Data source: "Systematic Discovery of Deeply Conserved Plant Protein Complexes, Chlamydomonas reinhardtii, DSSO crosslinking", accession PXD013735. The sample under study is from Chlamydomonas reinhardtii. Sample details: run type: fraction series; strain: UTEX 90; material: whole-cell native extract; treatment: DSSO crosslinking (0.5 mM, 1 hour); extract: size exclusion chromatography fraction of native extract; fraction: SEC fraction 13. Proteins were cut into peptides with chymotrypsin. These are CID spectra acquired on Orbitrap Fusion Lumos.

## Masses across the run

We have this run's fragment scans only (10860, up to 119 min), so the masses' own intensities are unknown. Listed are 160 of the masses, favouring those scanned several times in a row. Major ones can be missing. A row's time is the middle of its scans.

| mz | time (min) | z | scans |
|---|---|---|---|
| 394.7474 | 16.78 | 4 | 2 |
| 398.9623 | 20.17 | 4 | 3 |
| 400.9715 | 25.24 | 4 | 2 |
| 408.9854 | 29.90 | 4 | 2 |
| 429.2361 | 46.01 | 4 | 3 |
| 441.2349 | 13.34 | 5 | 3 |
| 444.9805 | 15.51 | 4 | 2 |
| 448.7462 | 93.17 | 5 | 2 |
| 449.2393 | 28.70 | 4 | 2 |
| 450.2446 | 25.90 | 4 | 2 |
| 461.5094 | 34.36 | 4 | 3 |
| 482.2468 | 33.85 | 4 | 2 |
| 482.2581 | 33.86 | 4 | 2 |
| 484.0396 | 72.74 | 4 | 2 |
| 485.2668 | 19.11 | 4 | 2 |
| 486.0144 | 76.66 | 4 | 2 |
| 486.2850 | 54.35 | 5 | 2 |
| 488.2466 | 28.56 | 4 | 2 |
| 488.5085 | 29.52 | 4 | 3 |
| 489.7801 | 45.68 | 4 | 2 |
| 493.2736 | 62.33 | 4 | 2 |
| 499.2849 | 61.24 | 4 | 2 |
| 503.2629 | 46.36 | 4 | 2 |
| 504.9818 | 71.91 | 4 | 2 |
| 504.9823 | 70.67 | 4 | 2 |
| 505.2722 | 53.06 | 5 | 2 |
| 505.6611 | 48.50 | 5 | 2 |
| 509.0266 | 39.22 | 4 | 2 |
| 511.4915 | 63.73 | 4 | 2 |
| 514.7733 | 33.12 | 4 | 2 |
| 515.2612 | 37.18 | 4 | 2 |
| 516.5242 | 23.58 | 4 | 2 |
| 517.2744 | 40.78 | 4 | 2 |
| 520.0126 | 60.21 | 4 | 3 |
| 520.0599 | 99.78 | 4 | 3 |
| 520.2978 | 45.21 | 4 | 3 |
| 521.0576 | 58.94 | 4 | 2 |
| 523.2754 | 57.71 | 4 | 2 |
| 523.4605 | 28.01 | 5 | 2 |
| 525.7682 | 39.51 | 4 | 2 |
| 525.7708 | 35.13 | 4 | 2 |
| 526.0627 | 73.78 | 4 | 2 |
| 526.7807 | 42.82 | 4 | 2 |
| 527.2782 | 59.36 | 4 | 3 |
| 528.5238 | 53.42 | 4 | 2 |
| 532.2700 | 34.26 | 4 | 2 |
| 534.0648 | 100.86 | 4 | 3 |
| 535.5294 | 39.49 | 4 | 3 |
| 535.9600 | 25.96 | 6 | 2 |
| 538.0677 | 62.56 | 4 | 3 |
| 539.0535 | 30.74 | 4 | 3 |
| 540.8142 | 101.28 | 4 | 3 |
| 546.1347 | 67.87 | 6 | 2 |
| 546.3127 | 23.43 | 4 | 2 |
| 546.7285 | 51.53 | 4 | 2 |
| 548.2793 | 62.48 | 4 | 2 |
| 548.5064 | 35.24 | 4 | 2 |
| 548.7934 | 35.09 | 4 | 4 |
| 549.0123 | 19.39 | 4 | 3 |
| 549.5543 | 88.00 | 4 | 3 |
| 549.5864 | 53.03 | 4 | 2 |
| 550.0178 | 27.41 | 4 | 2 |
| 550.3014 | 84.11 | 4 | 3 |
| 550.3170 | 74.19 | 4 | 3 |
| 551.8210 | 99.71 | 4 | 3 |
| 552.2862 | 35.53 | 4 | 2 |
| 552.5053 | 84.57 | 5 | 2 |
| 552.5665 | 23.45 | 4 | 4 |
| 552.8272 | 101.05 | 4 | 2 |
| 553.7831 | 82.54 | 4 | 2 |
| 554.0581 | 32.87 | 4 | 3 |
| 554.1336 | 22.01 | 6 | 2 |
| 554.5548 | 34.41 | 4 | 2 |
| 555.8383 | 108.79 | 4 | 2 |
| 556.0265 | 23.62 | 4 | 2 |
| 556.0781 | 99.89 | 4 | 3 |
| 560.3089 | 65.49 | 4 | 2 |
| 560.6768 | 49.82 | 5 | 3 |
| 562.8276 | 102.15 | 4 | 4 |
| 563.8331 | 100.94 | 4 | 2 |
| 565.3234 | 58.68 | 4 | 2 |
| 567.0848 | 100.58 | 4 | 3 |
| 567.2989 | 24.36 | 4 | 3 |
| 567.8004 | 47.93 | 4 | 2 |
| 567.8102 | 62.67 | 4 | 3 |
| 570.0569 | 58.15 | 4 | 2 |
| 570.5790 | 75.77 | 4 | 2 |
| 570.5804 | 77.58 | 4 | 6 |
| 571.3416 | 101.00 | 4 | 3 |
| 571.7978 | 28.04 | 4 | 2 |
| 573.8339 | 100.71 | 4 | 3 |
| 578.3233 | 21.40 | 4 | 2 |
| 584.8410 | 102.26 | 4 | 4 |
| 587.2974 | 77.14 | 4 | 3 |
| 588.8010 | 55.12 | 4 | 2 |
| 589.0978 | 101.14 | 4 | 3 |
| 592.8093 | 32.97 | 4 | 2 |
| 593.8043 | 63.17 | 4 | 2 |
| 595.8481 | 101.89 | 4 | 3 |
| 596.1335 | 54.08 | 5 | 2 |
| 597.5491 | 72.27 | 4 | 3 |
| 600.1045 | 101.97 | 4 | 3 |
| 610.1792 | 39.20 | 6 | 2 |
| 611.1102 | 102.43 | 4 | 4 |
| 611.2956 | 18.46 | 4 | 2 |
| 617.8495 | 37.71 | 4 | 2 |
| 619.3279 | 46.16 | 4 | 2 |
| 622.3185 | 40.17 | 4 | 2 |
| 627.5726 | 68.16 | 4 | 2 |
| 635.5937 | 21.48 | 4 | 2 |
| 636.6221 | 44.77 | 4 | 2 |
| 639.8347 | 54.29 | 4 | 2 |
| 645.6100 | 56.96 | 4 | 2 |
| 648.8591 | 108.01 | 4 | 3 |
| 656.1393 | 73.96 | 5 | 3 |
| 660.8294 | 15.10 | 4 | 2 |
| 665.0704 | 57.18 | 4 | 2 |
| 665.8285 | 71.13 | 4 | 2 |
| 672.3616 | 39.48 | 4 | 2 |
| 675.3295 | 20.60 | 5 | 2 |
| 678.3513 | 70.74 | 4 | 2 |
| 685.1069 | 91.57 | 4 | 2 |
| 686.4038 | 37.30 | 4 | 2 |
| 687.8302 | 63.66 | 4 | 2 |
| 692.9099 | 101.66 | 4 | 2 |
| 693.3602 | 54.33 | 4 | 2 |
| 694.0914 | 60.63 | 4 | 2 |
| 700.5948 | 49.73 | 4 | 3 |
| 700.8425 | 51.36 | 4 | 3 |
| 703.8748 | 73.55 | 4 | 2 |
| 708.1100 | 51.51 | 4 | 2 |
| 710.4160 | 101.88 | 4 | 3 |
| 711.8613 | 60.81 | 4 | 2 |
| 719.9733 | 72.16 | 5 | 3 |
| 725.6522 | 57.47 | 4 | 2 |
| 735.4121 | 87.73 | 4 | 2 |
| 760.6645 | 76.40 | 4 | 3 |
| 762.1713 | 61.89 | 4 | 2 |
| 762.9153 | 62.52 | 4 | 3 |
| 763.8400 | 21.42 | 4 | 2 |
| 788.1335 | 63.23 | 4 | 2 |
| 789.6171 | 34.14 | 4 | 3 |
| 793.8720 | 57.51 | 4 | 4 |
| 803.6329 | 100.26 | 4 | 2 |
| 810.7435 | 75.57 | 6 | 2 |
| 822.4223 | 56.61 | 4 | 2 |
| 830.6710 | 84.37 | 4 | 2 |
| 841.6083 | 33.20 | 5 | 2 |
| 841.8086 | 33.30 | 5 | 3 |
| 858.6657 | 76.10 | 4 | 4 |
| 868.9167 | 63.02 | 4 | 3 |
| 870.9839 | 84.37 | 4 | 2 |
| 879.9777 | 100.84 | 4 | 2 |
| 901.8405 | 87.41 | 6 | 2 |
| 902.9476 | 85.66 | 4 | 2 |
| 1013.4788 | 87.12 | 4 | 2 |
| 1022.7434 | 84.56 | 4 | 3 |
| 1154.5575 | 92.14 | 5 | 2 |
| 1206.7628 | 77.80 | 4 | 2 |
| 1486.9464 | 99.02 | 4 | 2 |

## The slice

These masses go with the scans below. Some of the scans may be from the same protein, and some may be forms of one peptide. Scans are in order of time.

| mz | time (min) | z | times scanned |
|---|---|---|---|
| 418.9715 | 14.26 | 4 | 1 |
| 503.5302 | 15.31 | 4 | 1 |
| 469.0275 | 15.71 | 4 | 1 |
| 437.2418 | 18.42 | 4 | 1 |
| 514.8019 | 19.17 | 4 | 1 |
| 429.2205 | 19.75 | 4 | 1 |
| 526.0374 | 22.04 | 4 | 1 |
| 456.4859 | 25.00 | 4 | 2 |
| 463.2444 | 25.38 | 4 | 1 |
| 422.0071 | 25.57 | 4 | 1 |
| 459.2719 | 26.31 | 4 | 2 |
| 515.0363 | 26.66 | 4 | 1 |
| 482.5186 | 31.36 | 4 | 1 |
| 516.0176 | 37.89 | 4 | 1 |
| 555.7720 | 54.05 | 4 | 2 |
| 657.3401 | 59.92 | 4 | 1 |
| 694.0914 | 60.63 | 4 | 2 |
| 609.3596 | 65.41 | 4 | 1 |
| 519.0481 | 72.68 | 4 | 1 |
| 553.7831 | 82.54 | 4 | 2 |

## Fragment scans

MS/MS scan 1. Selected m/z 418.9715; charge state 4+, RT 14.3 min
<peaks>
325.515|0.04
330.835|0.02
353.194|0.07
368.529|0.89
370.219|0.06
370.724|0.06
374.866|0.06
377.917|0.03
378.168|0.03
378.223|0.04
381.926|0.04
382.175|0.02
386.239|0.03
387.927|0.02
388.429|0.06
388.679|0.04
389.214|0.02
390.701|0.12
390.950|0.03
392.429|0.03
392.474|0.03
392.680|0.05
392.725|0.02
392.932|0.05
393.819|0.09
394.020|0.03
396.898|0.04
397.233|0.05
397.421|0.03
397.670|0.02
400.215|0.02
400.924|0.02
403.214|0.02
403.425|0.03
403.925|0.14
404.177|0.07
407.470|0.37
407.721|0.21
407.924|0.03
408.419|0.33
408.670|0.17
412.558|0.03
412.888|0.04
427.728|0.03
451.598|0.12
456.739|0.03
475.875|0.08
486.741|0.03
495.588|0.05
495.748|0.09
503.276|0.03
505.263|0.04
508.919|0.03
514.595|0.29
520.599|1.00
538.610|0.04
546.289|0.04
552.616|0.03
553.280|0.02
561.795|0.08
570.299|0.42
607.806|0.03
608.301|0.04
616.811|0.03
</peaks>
Identified fragments: 325.52: y9+++; 353.19: b3-NH3; 368.53: y10+++; 370.22: b3; 495.59: b13+++; 514.60: b14+++; 561.80: b10-NH3++; 570.30: b5; 607.81: y11-H2O++; 608.30: y11-NH3++; 616.81: y11++
Ranking:
- RNVAEERAGRKC(+57.02)GGL: 90%

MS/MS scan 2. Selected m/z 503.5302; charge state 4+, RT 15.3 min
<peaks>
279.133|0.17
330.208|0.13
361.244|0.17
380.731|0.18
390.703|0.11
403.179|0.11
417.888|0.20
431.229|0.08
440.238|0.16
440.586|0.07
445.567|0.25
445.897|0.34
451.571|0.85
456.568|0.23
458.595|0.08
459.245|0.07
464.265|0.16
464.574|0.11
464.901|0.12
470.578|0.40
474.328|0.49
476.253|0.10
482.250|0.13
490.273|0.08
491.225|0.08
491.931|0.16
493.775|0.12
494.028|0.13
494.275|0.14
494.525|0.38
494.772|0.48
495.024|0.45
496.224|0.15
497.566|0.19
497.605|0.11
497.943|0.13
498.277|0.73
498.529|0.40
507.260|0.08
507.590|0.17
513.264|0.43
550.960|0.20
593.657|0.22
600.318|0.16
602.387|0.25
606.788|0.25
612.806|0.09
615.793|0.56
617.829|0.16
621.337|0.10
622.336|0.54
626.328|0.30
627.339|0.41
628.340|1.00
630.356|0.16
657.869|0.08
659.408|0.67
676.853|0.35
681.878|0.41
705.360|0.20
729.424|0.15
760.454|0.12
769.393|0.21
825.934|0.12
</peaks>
Identified fragments: 330.21: y6++; 361.24: y3; 380.73: y7++; 417.89: b10+++; 451.57: b11+++; 470.58: b12+++; 474.33: y4; 513.26: b13+++; 550.96: b14+++; 593.66: b15+++; 602.39: y5; 626.33: b10++; 627.34: b16+++; 628.34: y16+++; 659.41: y6; 676.85: b11++; 705.36: b12++; 760.45: y7; 769.39: b13++; 825.93: b14++
Ranking:
- KHLKPKM(+15.99)ENETGQIKTL: 98%

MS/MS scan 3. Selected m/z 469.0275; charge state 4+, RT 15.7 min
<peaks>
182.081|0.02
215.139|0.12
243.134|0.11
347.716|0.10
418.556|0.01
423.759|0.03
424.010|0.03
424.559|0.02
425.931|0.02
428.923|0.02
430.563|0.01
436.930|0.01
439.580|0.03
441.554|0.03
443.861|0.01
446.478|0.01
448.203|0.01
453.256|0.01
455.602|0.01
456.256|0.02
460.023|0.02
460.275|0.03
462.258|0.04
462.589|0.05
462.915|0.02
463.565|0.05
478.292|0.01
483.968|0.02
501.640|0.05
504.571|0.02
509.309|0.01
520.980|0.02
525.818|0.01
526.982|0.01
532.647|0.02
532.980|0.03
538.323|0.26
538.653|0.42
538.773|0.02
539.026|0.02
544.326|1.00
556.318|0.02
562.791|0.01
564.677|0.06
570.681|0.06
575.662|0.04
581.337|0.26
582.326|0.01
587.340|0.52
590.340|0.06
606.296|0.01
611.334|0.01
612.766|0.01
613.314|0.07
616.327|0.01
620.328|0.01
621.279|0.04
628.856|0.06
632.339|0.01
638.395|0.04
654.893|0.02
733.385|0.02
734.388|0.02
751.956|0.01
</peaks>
Identified fragments: 182.08: y1; 215.14: a2; 243.13: b2; 347.72: y6++; 425.93: y11+++; 453.26: b8-NH3++; 455.60: b12+++; 501.64: y13+++; 509.31: y4; 525.82: b9++; 544.33: y14+++; 564.68: b15+++; 581.34: b10-H2O++; 587.34: y15+++; 590.34: b10++; 638.40: y11++; 751.96: y13++
Ranking:
- LEQNLPKVKEGKKAKY: 95%

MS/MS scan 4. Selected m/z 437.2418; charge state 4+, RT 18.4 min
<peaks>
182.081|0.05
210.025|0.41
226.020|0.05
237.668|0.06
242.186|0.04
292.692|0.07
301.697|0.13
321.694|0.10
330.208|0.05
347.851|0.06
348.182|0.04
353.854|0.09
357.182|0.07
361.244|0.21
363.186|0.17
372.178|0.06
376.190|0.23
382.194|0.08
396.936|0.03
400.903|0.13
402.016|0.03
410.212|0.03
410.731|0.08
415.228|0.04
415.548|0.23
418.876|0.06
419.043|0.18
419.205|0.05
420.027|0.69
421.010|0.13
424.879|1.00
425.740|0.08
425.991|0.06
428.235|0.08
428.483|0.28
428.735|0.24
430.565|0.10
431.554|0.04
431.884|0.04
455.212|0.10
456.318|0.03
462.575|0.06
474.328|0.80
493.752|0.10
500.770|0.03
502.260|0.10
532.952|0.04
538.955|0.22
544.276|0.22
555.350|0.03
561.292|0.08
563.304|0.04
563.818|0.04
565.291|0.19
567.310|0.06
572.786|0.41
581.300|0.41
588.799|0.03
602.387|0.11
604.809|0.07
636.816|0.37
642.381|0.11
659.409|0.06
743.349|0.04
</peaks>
Compared with scan 2, the neutral mass is about 265.15 Da lighter. Shared peaks include scan 2's y3, y4, y5, y6 and y6++. Shifted by that mass, divided by the ion's charge: that scan's b10++ to 493.75 (b8++ here), b11++ to 544.28 (b9++ here), b11+++ to 363.19 (b9+++ here), b12++ to 572.79 (b10++ here), b12+++ to 382.19 (b10+++ here).
Identified fragments: 237.67: y4++; 242.19: b2; 292.69: y5-H2O++; 301.70: y5++; 321.69: y6-NH3++; 330.21: y6++; 361.24: y3; 363.19: b9+++; 382.19: b10+++; 424.88: b11+++; 456.32: y4-H2O; 462.58: b12+++; 474.33: y4; 493.75: b8++; 502.26: y13+++; 538.96: b14+++; 544.28: b9++; 572.79: b10++; 602.39: y5; 636.82: b11++; 642.38: y6-NH3; 659.41: y6
Ranking:
- LKPKM(+15.99)ENETGQIKTL: 98%

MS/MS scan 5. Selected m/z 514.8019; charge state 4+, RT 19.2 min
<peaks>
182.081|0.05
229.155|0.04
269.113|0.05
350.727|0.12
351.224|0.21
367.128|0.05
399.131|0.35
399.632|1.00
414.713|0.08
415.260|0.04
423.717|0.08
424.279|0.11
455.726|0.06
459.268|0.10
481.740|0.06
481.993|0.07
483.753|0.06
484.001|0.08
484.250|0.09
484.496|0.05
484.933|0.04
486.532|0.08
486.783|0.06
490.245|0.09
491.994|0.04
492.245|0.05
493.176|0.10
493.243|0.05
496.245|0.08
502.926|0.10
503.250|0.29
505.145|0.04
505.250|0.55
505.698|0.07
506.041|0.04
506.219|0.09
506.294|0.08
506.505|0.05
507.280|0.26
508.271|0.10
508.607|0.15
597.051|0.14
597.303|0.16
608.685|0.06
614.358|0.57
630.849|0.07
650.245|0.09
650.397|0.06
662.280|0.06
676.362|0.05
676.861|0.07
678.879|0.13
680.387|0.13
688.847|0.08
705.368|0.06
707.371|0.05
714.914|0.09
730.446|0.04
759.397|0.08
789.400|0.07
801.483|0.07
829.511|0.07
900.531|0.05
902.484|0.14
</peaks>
Identified fragments: 350.73: y6++; 459.27: y4; 614.36: b11++; 650.40: y11++; 678.88: b12++; 714.91: y12++
Ranking:
- SKGNLKELQTKEIKNGRL: 90%

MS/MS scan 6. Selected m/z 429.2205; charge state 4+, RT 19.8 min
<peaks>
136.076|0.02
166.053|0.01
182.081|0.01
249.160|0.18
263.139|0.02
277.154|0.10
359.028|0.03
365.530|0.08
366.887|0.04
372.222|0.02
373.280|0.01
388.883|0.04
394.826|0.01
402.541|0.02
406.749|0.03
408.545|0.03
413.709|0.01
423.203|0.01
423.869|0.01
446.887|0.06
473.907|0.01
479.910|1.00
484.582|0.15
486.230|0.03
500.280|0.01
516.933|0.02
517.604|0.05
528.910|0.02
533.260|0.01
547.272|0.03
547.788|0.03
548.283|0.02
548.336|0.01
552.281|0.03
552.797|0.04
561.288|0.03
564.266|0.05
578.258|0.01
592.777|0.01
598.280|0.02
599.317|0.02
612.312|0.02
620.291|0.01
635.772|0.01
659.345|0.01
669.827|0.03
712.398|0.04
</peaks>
Identified fragments: 136.08: immonium Y; 166.05: y1; 249.16: a2; 277.15: b2; 365.53: y11+++; 408.55: y12+++; 446.89: y13+++; 479.91: y14+++; 517.60: y15+++; 547.79: y11++; 561.29: b10-NH3++; 612.31: y12++; 620.29: b5; 669.83: y13++
Ranking:
- YIVDEPHGVKGAGKPM(+15.99): 90%

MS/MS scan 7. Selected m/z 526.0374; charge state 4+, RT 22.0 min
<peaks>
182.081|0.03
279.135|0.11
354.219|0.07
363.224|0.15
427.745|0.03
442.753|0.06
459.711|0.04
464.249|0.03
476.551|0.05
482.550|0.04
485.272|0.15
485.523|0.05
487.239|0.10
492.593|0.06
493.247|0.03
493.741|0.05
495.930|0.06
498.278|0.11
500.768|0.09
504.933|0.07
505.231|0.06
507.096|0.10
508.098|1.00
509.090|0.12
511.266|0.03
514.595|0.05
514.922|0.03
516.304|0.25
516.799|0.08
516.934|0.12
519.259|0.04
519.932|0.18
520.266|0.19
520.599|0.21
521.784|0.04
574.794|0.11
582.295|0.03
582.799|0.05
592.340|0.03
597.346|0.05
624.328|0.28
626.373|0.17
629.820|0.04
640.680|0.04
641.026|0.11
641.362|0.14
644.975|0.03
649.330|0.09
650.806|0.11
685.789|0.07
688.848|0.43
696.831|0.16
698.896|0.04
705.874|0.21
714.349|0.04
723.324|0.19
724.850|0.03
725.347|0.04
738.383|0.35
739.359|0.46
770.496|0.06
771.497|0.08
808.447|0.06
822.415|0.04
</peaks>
Identified fragments: 182.08: y1; 354.22: b7-H2O++; 363.22: b7++; 427.75: b8++; 492.59: y13+++; 498.28: b5; 521.78: precursor-NH3++++; 574.79: y10++; 624.33: y11++; 626.37: b6; 688.85: y12++; 738.38: y13++
Ranking:
- GGRNIKVEVAQARAPRESY: 90%

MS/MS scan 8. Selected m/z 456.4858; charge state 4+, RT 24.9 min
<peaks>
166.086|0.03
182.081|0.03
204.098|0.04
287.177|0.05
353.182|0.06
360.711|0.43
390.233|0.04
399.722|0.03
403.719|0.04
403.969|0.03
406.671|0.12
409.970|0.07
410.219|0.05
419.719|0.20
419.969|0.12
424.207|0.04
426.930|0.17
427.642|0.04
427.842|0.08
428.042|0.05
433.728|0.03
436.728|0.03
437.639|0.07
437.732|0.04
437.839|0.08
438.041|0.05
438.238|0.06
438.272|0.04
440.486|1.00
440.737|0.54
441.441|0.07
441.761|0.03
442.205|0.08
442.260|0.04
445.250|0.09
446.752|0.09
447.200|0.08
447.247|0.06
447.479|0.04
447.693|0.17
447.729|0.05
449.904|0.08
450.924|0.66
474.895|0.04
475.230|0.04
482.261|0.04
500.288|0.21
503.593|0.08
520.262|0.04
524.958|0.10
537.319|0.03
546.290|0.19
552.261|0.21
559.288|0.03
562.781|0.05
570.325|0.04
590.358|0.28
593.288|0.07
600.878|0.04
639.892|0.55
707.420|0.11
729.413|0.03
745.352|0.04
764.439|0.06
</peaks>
Identified fragments: 166.09: y1; 360.71: y5++; 409.97: y12++++; 410.22: y12++++ iso1; 440.49: precursor-CH4SO++++; 440.74: precursor-CH4SO++++ iso1; 503.59: y11+++; 546.29: y12+++; 552.26: b9++
Ranking:
- GEKM(+15.99)REQVEERLRF: 25%
- something unlisted: 75%

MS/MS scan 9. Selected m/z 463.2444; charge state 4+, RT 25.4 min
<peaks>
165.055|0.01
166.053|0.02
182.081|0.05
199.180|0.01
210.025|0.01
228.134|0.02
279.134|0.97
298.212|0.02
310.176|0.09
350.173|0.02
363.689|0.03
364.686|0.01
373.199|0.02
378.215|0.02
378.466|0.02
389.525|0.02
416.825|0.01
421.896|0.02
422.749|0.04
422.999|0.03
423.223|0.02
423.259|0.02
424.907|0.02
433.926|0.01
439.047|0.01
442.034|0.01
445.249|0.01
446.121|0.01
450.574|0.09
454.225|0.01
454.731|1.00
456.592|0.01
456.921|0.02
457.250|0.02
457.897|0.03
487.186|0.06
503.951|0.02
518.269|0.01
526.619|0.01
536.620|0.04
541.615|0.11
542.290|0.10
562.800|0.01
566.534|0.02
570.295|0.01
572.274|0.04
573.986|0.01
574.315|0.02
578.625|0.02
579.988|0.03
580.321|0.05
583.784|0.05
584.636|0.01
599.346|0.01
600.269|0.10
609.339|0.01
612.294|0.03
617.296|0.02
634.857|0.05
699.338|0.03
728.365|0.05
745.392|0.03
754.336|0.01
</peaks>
Identified fragments: no ion series assigned
Ranking: not identified

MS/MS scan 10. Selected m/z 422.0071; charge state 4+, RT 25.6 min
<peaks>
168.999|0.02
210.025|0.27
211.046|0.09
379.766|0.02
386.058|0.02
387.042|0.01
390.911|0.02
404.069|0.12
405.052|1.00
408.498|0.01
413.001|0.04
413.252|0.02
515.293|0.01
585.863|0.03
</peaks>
Identified fragments: 379.77: y6++; 390.91: y10+++; 515.29: b5; 585.86: y10++
Ranking:
- RALSSPSLDIRKKTL: 60%
- something unlisted: 40%

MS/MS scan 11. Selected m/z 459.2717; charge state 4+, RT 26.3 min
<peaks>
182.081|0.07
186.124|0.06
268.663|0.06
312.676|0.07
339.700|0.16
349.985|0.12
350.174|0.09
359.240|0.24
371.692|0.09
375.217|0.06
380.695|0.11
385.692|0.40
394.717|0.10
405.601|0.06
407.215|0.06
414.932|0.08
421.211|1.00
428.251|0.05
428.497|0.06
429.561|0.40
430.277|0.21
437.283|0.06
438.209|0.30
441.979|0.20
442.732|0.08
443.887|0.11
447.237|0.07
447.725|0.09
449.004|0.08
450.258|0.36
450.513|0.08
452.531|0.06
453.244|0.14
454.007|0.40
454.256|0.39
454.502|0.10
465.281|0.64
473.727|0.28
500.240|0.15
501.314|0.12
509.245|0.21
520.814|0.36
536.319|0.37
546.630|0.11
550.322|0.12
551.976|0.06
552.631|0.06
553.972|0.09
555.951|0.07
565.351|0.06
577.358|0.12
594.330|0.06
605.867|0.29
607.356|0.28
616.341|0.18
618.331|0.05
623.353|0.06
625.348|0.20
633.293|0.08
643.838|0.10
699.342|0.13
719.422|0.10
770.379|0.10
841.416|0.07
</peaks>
Identified fragments: 186.12: b2; 312.68: b6++; 520.81: y9++; 550.32: y15+++; 577.36: y10++; 605.87: y11++
Ranking:
- GKPVNQGITQLKPARNL: 90%

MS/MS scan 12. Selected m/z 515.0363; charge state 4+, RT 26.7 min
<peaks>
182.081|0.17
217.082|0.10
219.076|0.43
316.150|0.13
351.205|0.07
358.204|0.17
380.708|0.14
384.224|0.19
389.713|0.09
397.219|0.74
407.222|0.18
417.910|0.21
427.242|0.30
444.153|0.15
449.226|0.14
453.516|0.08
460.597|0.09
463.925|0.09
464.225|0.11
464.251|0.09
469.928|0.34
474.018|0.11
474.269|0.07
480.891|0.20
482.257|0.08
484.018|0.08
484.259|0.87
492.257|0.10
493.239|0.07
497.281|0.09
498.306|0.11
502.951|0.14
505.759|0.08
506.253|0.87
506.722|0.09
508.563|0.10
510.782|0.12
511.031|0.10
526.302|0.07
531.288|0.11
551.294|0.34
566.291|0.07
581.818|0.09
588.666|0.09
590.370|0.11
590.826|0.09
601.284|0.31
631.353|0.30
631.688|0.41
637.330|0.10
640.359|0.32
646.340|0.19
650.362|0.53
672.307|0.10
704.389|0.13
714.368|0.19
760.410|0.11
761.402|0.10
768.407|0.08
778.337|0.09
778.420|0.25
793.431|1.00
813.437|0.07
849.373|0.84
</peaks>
Identified fragments: 351.21: b9+++; 380.71: y7-H2O++; 389.71: y7++; 427.24: b11+++; 469.93: b12+++; 502.95: b13+++; 510.78: precursor-NH3++++; 511.03: precursor-NH3++++ iso1; 526.30: b9++; 551.29: y5; 581.82: b10-H2O++; 588.67: b15+++; 590.83: b10++; 631.35: b17+++; 631.69: b17+++ iso1; 640.36: b11++; 650.36: y6; 704.39: b12++; 760.41: y7-H2O; 778.42: y7
Ranking:
- RAVPIRKDDEVQVTRGAF: 90%

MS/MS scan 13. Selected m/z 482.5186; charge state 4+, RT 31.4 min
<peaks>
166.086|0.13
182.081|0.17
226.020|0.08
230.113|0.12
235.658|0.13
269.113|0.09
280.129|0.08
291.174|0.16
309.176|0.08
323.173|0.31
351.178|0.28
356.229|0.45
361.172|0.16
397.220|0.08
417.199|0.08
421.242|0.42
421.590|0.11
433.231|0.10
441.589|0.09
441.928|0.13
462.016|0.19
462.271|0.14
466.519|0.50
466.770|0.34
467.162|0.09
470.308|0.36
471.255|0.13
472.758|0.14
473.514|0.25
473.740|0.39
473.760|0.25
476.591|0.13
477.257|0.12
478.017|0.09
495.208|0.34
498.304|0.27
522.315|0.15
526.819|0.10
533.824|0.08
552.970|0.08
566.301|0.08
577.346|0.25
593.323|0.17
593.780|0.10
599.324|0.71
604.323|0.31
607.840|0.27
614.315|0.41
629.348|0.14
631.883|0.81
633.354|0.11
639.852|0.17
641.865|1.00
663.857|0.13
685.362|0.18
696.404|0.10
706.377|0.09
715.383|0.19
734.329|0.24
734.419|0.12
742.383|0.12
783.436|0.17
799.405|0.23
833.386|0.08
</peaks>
Identified fragments: 291.17: y5-NH3++; 323.17: b5++; 356.23: y6++; 466.52: precursor-CH4SO++++; 466.77: precursor-CH4SO++++ iso1; 470.31: a4; 477.26: y12+++; 478.02: precursor-H2O++++; 498.30: b4; 526.82: y9++; 566.30: b14+++; 577.35: y10++; 599.32: b15+++; 633.35: y11-NH3++; 641.87: y11++; 706.38: y12-H2O++; 715.38: y12++
Ranking:
- VREIM(+15.99)ETNARLRPNVL: 90%

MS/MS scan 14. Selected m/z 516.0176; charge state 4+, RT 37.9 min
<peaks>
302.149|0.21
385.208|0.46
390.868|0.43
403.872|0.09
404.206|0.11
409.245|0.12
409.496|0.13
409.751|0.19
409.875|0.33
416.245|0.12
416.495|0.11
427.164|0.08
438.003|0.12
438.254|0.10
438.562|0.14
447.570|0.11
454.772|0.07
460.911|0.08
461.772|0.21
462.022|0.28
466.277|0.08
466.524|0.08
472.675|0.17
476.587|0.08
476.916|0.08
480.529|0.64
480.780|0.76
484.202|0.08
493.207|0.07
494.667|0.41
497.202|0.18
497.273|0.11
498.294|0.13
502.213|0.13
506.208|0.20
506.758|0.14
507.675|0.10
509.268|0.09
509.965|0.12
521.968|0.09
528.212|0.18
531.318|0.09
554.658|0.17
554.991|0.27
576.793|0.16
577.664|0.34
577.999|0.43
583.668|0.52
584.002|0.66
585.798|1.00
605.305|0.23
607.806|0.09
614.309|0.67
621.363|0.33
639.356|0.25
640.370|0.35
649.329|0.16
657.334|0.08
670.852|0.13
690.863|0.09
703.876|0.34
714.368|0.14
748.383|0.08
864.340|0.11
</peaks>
Identified fragments: 484.20: y5-H2O; 497.27: b10-NH3++; 502.21: y5; 649.33: b21+++
Ranking:
- EAGGRGTKRPAPGAPGVAAEDP: 35%
- something unlisted: 65%

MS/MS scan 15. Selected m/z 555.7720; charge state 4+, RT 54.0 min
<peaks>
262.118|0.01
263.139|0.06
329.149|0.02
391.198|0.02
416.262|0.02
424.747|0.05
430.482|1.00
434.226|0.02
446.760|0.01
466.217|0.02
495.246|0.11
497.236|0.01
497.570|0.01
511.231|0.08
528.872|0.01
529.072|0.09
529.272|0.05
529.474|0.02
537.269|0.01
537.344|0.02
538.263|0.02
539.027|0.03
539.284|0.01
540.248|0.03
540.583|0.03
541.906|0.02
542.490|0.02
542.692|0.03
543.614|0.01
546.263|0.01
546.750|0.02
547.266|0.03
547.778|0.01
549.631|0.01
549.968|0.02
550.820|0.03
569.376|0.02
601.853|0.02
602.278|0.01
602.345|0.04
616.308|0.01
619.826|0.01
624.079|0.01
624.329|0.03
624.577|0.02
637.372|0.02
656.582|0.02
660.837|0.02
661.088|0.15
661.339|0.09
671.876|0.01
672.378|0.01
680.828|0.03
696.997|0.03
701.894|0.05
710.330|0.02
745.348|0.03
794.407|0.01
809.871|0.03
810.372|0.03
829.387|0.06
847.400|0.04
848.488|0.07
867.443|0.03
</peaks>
Identified fragments: 416.26: y3; 497.24: b13+++; 497.57: b13+++ iso1; 540.25: b14+++; 540.58: b14+++ iso1; 602.28: b15+++; 602.35: y4; 616.31: b11++; 680.83: b12++; 697.00: b17+++; 745.35: b13++; 809.87: b14++; 810.37: b14++ iso1
Ranking:
- KAQADKEQQGFEEEWRQL: 90%

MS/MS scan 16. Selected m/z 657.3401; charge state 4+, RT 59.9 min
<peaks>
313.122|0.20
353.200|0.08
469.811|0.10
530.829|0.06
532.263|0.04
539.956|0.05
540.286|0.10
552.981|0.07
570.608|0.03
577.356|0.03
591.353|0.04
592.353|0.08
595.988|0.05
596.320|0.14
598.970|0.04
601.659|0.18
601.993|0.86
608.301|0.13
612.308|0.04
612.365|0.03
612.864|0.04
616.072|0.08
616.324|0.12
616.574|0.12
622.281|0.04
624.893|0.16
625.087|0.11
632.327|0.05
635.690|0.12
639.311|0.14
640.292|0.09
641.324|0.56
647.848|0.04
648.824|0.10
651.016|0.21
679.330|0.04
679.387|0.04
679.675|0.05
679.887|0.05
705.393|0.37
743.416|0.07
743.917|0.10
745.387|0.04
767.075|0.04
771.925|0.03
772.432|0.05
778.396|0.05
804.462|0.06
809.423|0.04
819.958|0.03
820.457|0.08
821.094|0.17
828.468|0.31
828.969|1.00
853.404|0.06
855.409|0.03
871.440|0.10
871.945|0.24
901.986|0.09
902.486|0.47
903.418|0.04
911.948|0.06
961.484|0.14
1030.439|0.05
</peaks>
Identified fragments: 353.20: y6++; 532.26: b13+++; 570.61: b14+++; 591.35: y5; 608.30: b15+++; 641.32: b16+++; 705.39: y6; 778.40: b20+++; 804.46: y7; 821.09: b21+++; 855.41: b14++; 911.95: b15++; 961.48: b16++
Ranking:
- ITKKKVEEDDNFM(+15.99)DLVNPVTKF: 90%

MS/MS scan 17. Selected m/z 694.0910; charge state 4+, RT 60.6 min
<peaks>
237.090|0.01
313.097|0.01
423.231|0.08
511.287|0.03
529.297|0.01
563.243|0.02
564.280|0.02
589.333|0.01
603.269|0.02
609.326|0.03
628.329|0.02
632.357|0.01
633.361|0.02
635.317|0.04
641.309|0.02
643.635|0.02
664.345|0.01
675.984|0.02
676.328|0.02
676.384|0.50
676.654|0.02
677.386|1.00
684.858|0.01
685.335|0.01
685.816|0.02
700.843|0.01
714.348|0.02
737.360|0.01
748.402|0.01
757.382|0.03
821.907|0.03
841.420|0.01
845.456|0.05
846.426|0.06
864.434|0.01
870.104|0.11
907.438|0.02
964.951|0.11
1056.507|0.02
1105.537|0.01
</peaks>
Identified fragments: 237.09: y2; 423.23: y8++; 564.28: y5; 635.32: y6; 643.64: b18+++; 675.98: b19+++; 700.84: b13++; 714.35: y14-NH3++; 737.36: b21+++; 748.40: y7; 757.38: b14++; 821.91: b15++; 845.46: y8; 846.43: b24+++; 870.10: b25+++; 907.44: b17++; 964.95: b18++; 1056.51: y10-H2O; 1105.54: b21++
Ranking:
- NDKQASASEIREALEGNDPLAKQAAM(+15.99): 90%

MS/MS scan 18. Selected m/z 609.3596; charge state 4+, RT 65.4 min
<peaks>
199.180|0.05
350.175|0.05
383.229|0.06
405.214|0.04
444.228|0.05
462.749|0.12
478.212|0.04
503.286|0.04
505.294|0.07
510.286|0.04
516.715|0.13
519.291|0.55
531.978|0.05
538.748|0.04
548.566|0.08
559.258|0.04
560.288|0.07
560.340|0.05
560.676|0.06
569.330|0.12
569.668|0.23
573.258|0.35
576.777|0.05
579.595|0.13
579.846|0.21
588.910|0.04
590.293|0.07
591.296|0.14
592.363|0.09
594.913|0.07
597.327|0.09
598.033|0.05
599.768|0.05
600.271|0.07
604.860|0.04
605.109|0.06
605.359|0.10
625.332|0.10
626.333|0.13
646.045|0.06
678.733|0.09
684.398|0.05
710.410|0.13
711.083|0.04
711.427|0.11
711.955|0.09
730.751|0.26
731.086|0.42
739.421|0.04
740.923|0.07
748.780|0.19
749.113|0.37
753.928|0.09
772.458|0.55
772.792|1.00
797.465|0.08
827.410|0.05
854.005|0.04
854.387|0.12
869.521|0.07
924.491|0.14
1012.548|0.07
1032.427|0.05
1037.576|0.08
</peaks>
Identified fragments: 199.18: a2; 383.23: y4-H2O; 531.98: b15+++; 569.67: b16+++; 597.33: y6-H2O; 604.86: precursor-H2O++++; 605.11: precursor-NH3++++; 605.36: precursor-NH3++++ iso1; 678.73: b19+++; 710.41: y7-H2O; 711.08: b20+++; 740.92: b14++; 748.78: b21+++; 749.11: b21+++ iso1; 753.93: y14-H2O++; 772.46: b22+++; 772.79: b22+++ iso1; 797.47: b15++; 854.01: b16++
Ranking:
- LIAVKGEAKPTDKEIIIDVPLAT: 80%
- something unlisted: 20%

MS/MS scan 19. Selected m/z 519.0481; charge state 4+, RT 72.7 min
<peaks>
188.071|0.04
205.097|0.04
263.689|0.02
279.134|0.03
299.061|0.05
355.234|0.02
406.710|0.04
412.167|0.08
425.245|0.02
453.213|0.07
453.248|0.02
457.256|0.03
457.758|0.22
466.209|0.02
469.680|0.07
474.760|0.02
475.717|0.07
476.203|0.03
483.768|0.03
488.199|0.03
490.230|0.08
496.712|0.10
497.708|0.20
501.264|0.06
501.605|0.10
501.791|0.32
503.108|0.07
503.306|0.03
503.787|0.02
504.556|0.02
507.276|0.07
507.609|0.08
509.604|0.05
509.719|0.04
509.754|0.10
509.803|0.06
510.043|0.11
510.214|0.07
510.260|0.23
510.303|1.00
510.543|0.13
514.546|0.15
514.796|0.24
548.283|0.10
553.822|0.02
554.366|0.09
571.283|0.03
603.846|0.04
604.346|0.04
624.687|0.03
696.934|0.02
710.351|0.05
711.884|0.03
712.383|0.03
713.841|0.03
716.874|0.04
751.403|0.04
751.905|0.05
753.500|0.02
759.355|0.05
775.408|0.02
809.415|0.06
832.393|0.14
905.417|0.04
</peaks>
Identified fragments: 425.25: b9-H2O++; 503.79: y8++; 507.28: y13+++; 507.61: y13+++ iso1; 514.55: precursor-H2O++++; 514.80: precursor-NH3++++; 554.37: b6; 603.85: y10++; 604.35: y10++ iso1; 711.88: y12++; 712.38: y12++ iso1; 751.40: y13-H2O++; 751.91: y13-H2O++ iso1
Ranking:
- LAKGALPSETVENLLRKAY: 90%

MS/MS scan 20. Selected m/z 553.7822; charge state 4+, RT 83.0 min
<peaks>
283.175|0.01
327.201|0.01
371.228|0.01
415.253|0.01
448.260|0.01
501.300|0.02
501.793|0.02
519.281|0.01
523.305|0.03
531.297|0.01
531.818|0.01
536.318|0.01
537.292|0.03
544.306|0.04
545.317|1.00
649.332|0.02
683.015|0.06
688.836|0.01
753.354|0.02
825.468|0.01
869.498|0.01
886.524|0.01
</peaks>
Identified fragments: 649.33: b16+++; 683.02: b17+++; 688.84: y11++; 753.35: y12++; 869.50: y7-CH4SO
Ranking:
- IHTLLEEAENERM(+15.99)HLITF: 60%
- something unlisted: 40%

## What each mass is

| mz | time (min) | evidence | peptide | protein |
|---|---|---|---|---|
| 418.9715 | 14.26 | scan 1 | RNVAEERAGRKC(+57.02)GGL | Ribosomal protein L15 (A0A2K3E189) |
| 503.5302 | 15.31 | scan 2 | KHLKPKM(+15.99)ENETGQIKTL | KOW domain-containing protein (A8J9D9) |
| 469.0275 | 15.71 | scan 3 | LEQNLPKVKEGKKAKY | Nucleolar protein 56 (A0A2K3D4E7) |
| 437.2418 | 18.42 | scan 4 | LKPKM(+15.99)ENETGQIKTL | KOW domain-containing protein (A8J9D9) |
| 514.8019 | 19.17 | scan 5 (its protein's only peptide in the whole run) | SKGNLKELQTKEIKNGRL | LhcI-3 (rests on one peptide) |
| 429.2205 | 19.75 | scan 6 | YIVDEPHGVKGAGKPM(+15.99) | glutamate--tRNA ligase (A8JF35) |
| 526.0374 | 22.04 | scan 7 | GGRNIKVEVAQARAPRESY | RRM domain-containing protein (A0A2K3DNK6) |
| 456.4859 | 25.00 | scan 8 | GEKM(+15.99)REQVEERLRF (only a guess) | Nucleolar protein 56 (A0A2K3D4E7), if the peptide is right |
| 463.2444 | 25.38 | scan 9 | unassigned | - |
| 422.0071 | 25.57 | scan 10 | RALSSPSLDIRKKTL (uncertain) | Coatomer subunit beta (A0A2K3DTG4), if the peptide is right |
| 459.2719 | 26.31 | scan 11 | GKPVNQGITQLKPARNL | Ribosomal protein L15 (A0A2K3E189) |
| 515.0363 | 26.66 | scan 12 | RAVPIRKDDEVQVTRGAF | Uncharacterized protein (A8HMG7) |
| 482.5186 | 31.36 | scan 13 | VREIM(+15.99)ETNARLRPNVL | Coatomer subunit beta (A0A2K3DTG4) |
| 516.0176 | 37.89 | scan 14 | EAGGRGTKRPAPGAPGVAAEDP (only a guess) | - |
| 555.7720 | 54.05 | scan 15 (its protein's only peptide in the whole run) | KAQADKEQQGFEEEWRQL | ODA1 (rests on one peptide) |
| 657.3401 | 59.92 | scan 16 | ITKKKVEEDDNFM(+15.99)DLVNPVTKF | glutamate--tRNA ligase (A8JF35) |
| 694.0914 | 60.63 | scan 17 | NDKQASASEIREALEGNDPLAKQAAM(+15.99) | Coatomer subunit beta (A0A2K3DTG4) |
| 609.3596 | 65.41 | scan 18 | LIAVKGEAKPTDKEIIIDVPLAT (uncertain) | PSAF, if the peptide is right |
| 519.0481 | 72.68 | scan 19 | LAKGALPSETVENLLRKAY | 30S ribosomal protein S16, chloroplastic (A8JDN8) |
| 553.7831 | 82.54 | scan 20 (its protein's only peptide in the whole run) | IHTLLEEAENERM(+15.99)HLITF (uncertain) | AOX1, if the peptide is right (rests on one peptide) |

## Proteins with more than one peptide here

- Scans 1 and 11: 2 peptides of Ribosomal protein L15 (CHLRE_02g091100v5, A0A2K3E189). These scans cover residues 110-141 of its 232 residues.
- Scans 2 and 4: 2 peptides of KOW domain-containing protein (CHLRE_16g652550v5, A8J9D9). These scans cover residues 110-126 of its 170 residues.
- Scans 6 and 16: 2 peptides of glutamate--tRNA ligase (CHLRE_11g467547v5, A8JF35). These scans cover residues 675-696 and 723-738 of its 763 residues.
- Scans 13 and 17: 2 peptides of Coatomer subunit beta (CHLRE_04g217921v5, A0A2K3DTG4). These scans cover residues 15-40 and 421-436 of its 966 residues. Scan 10 may belong here too.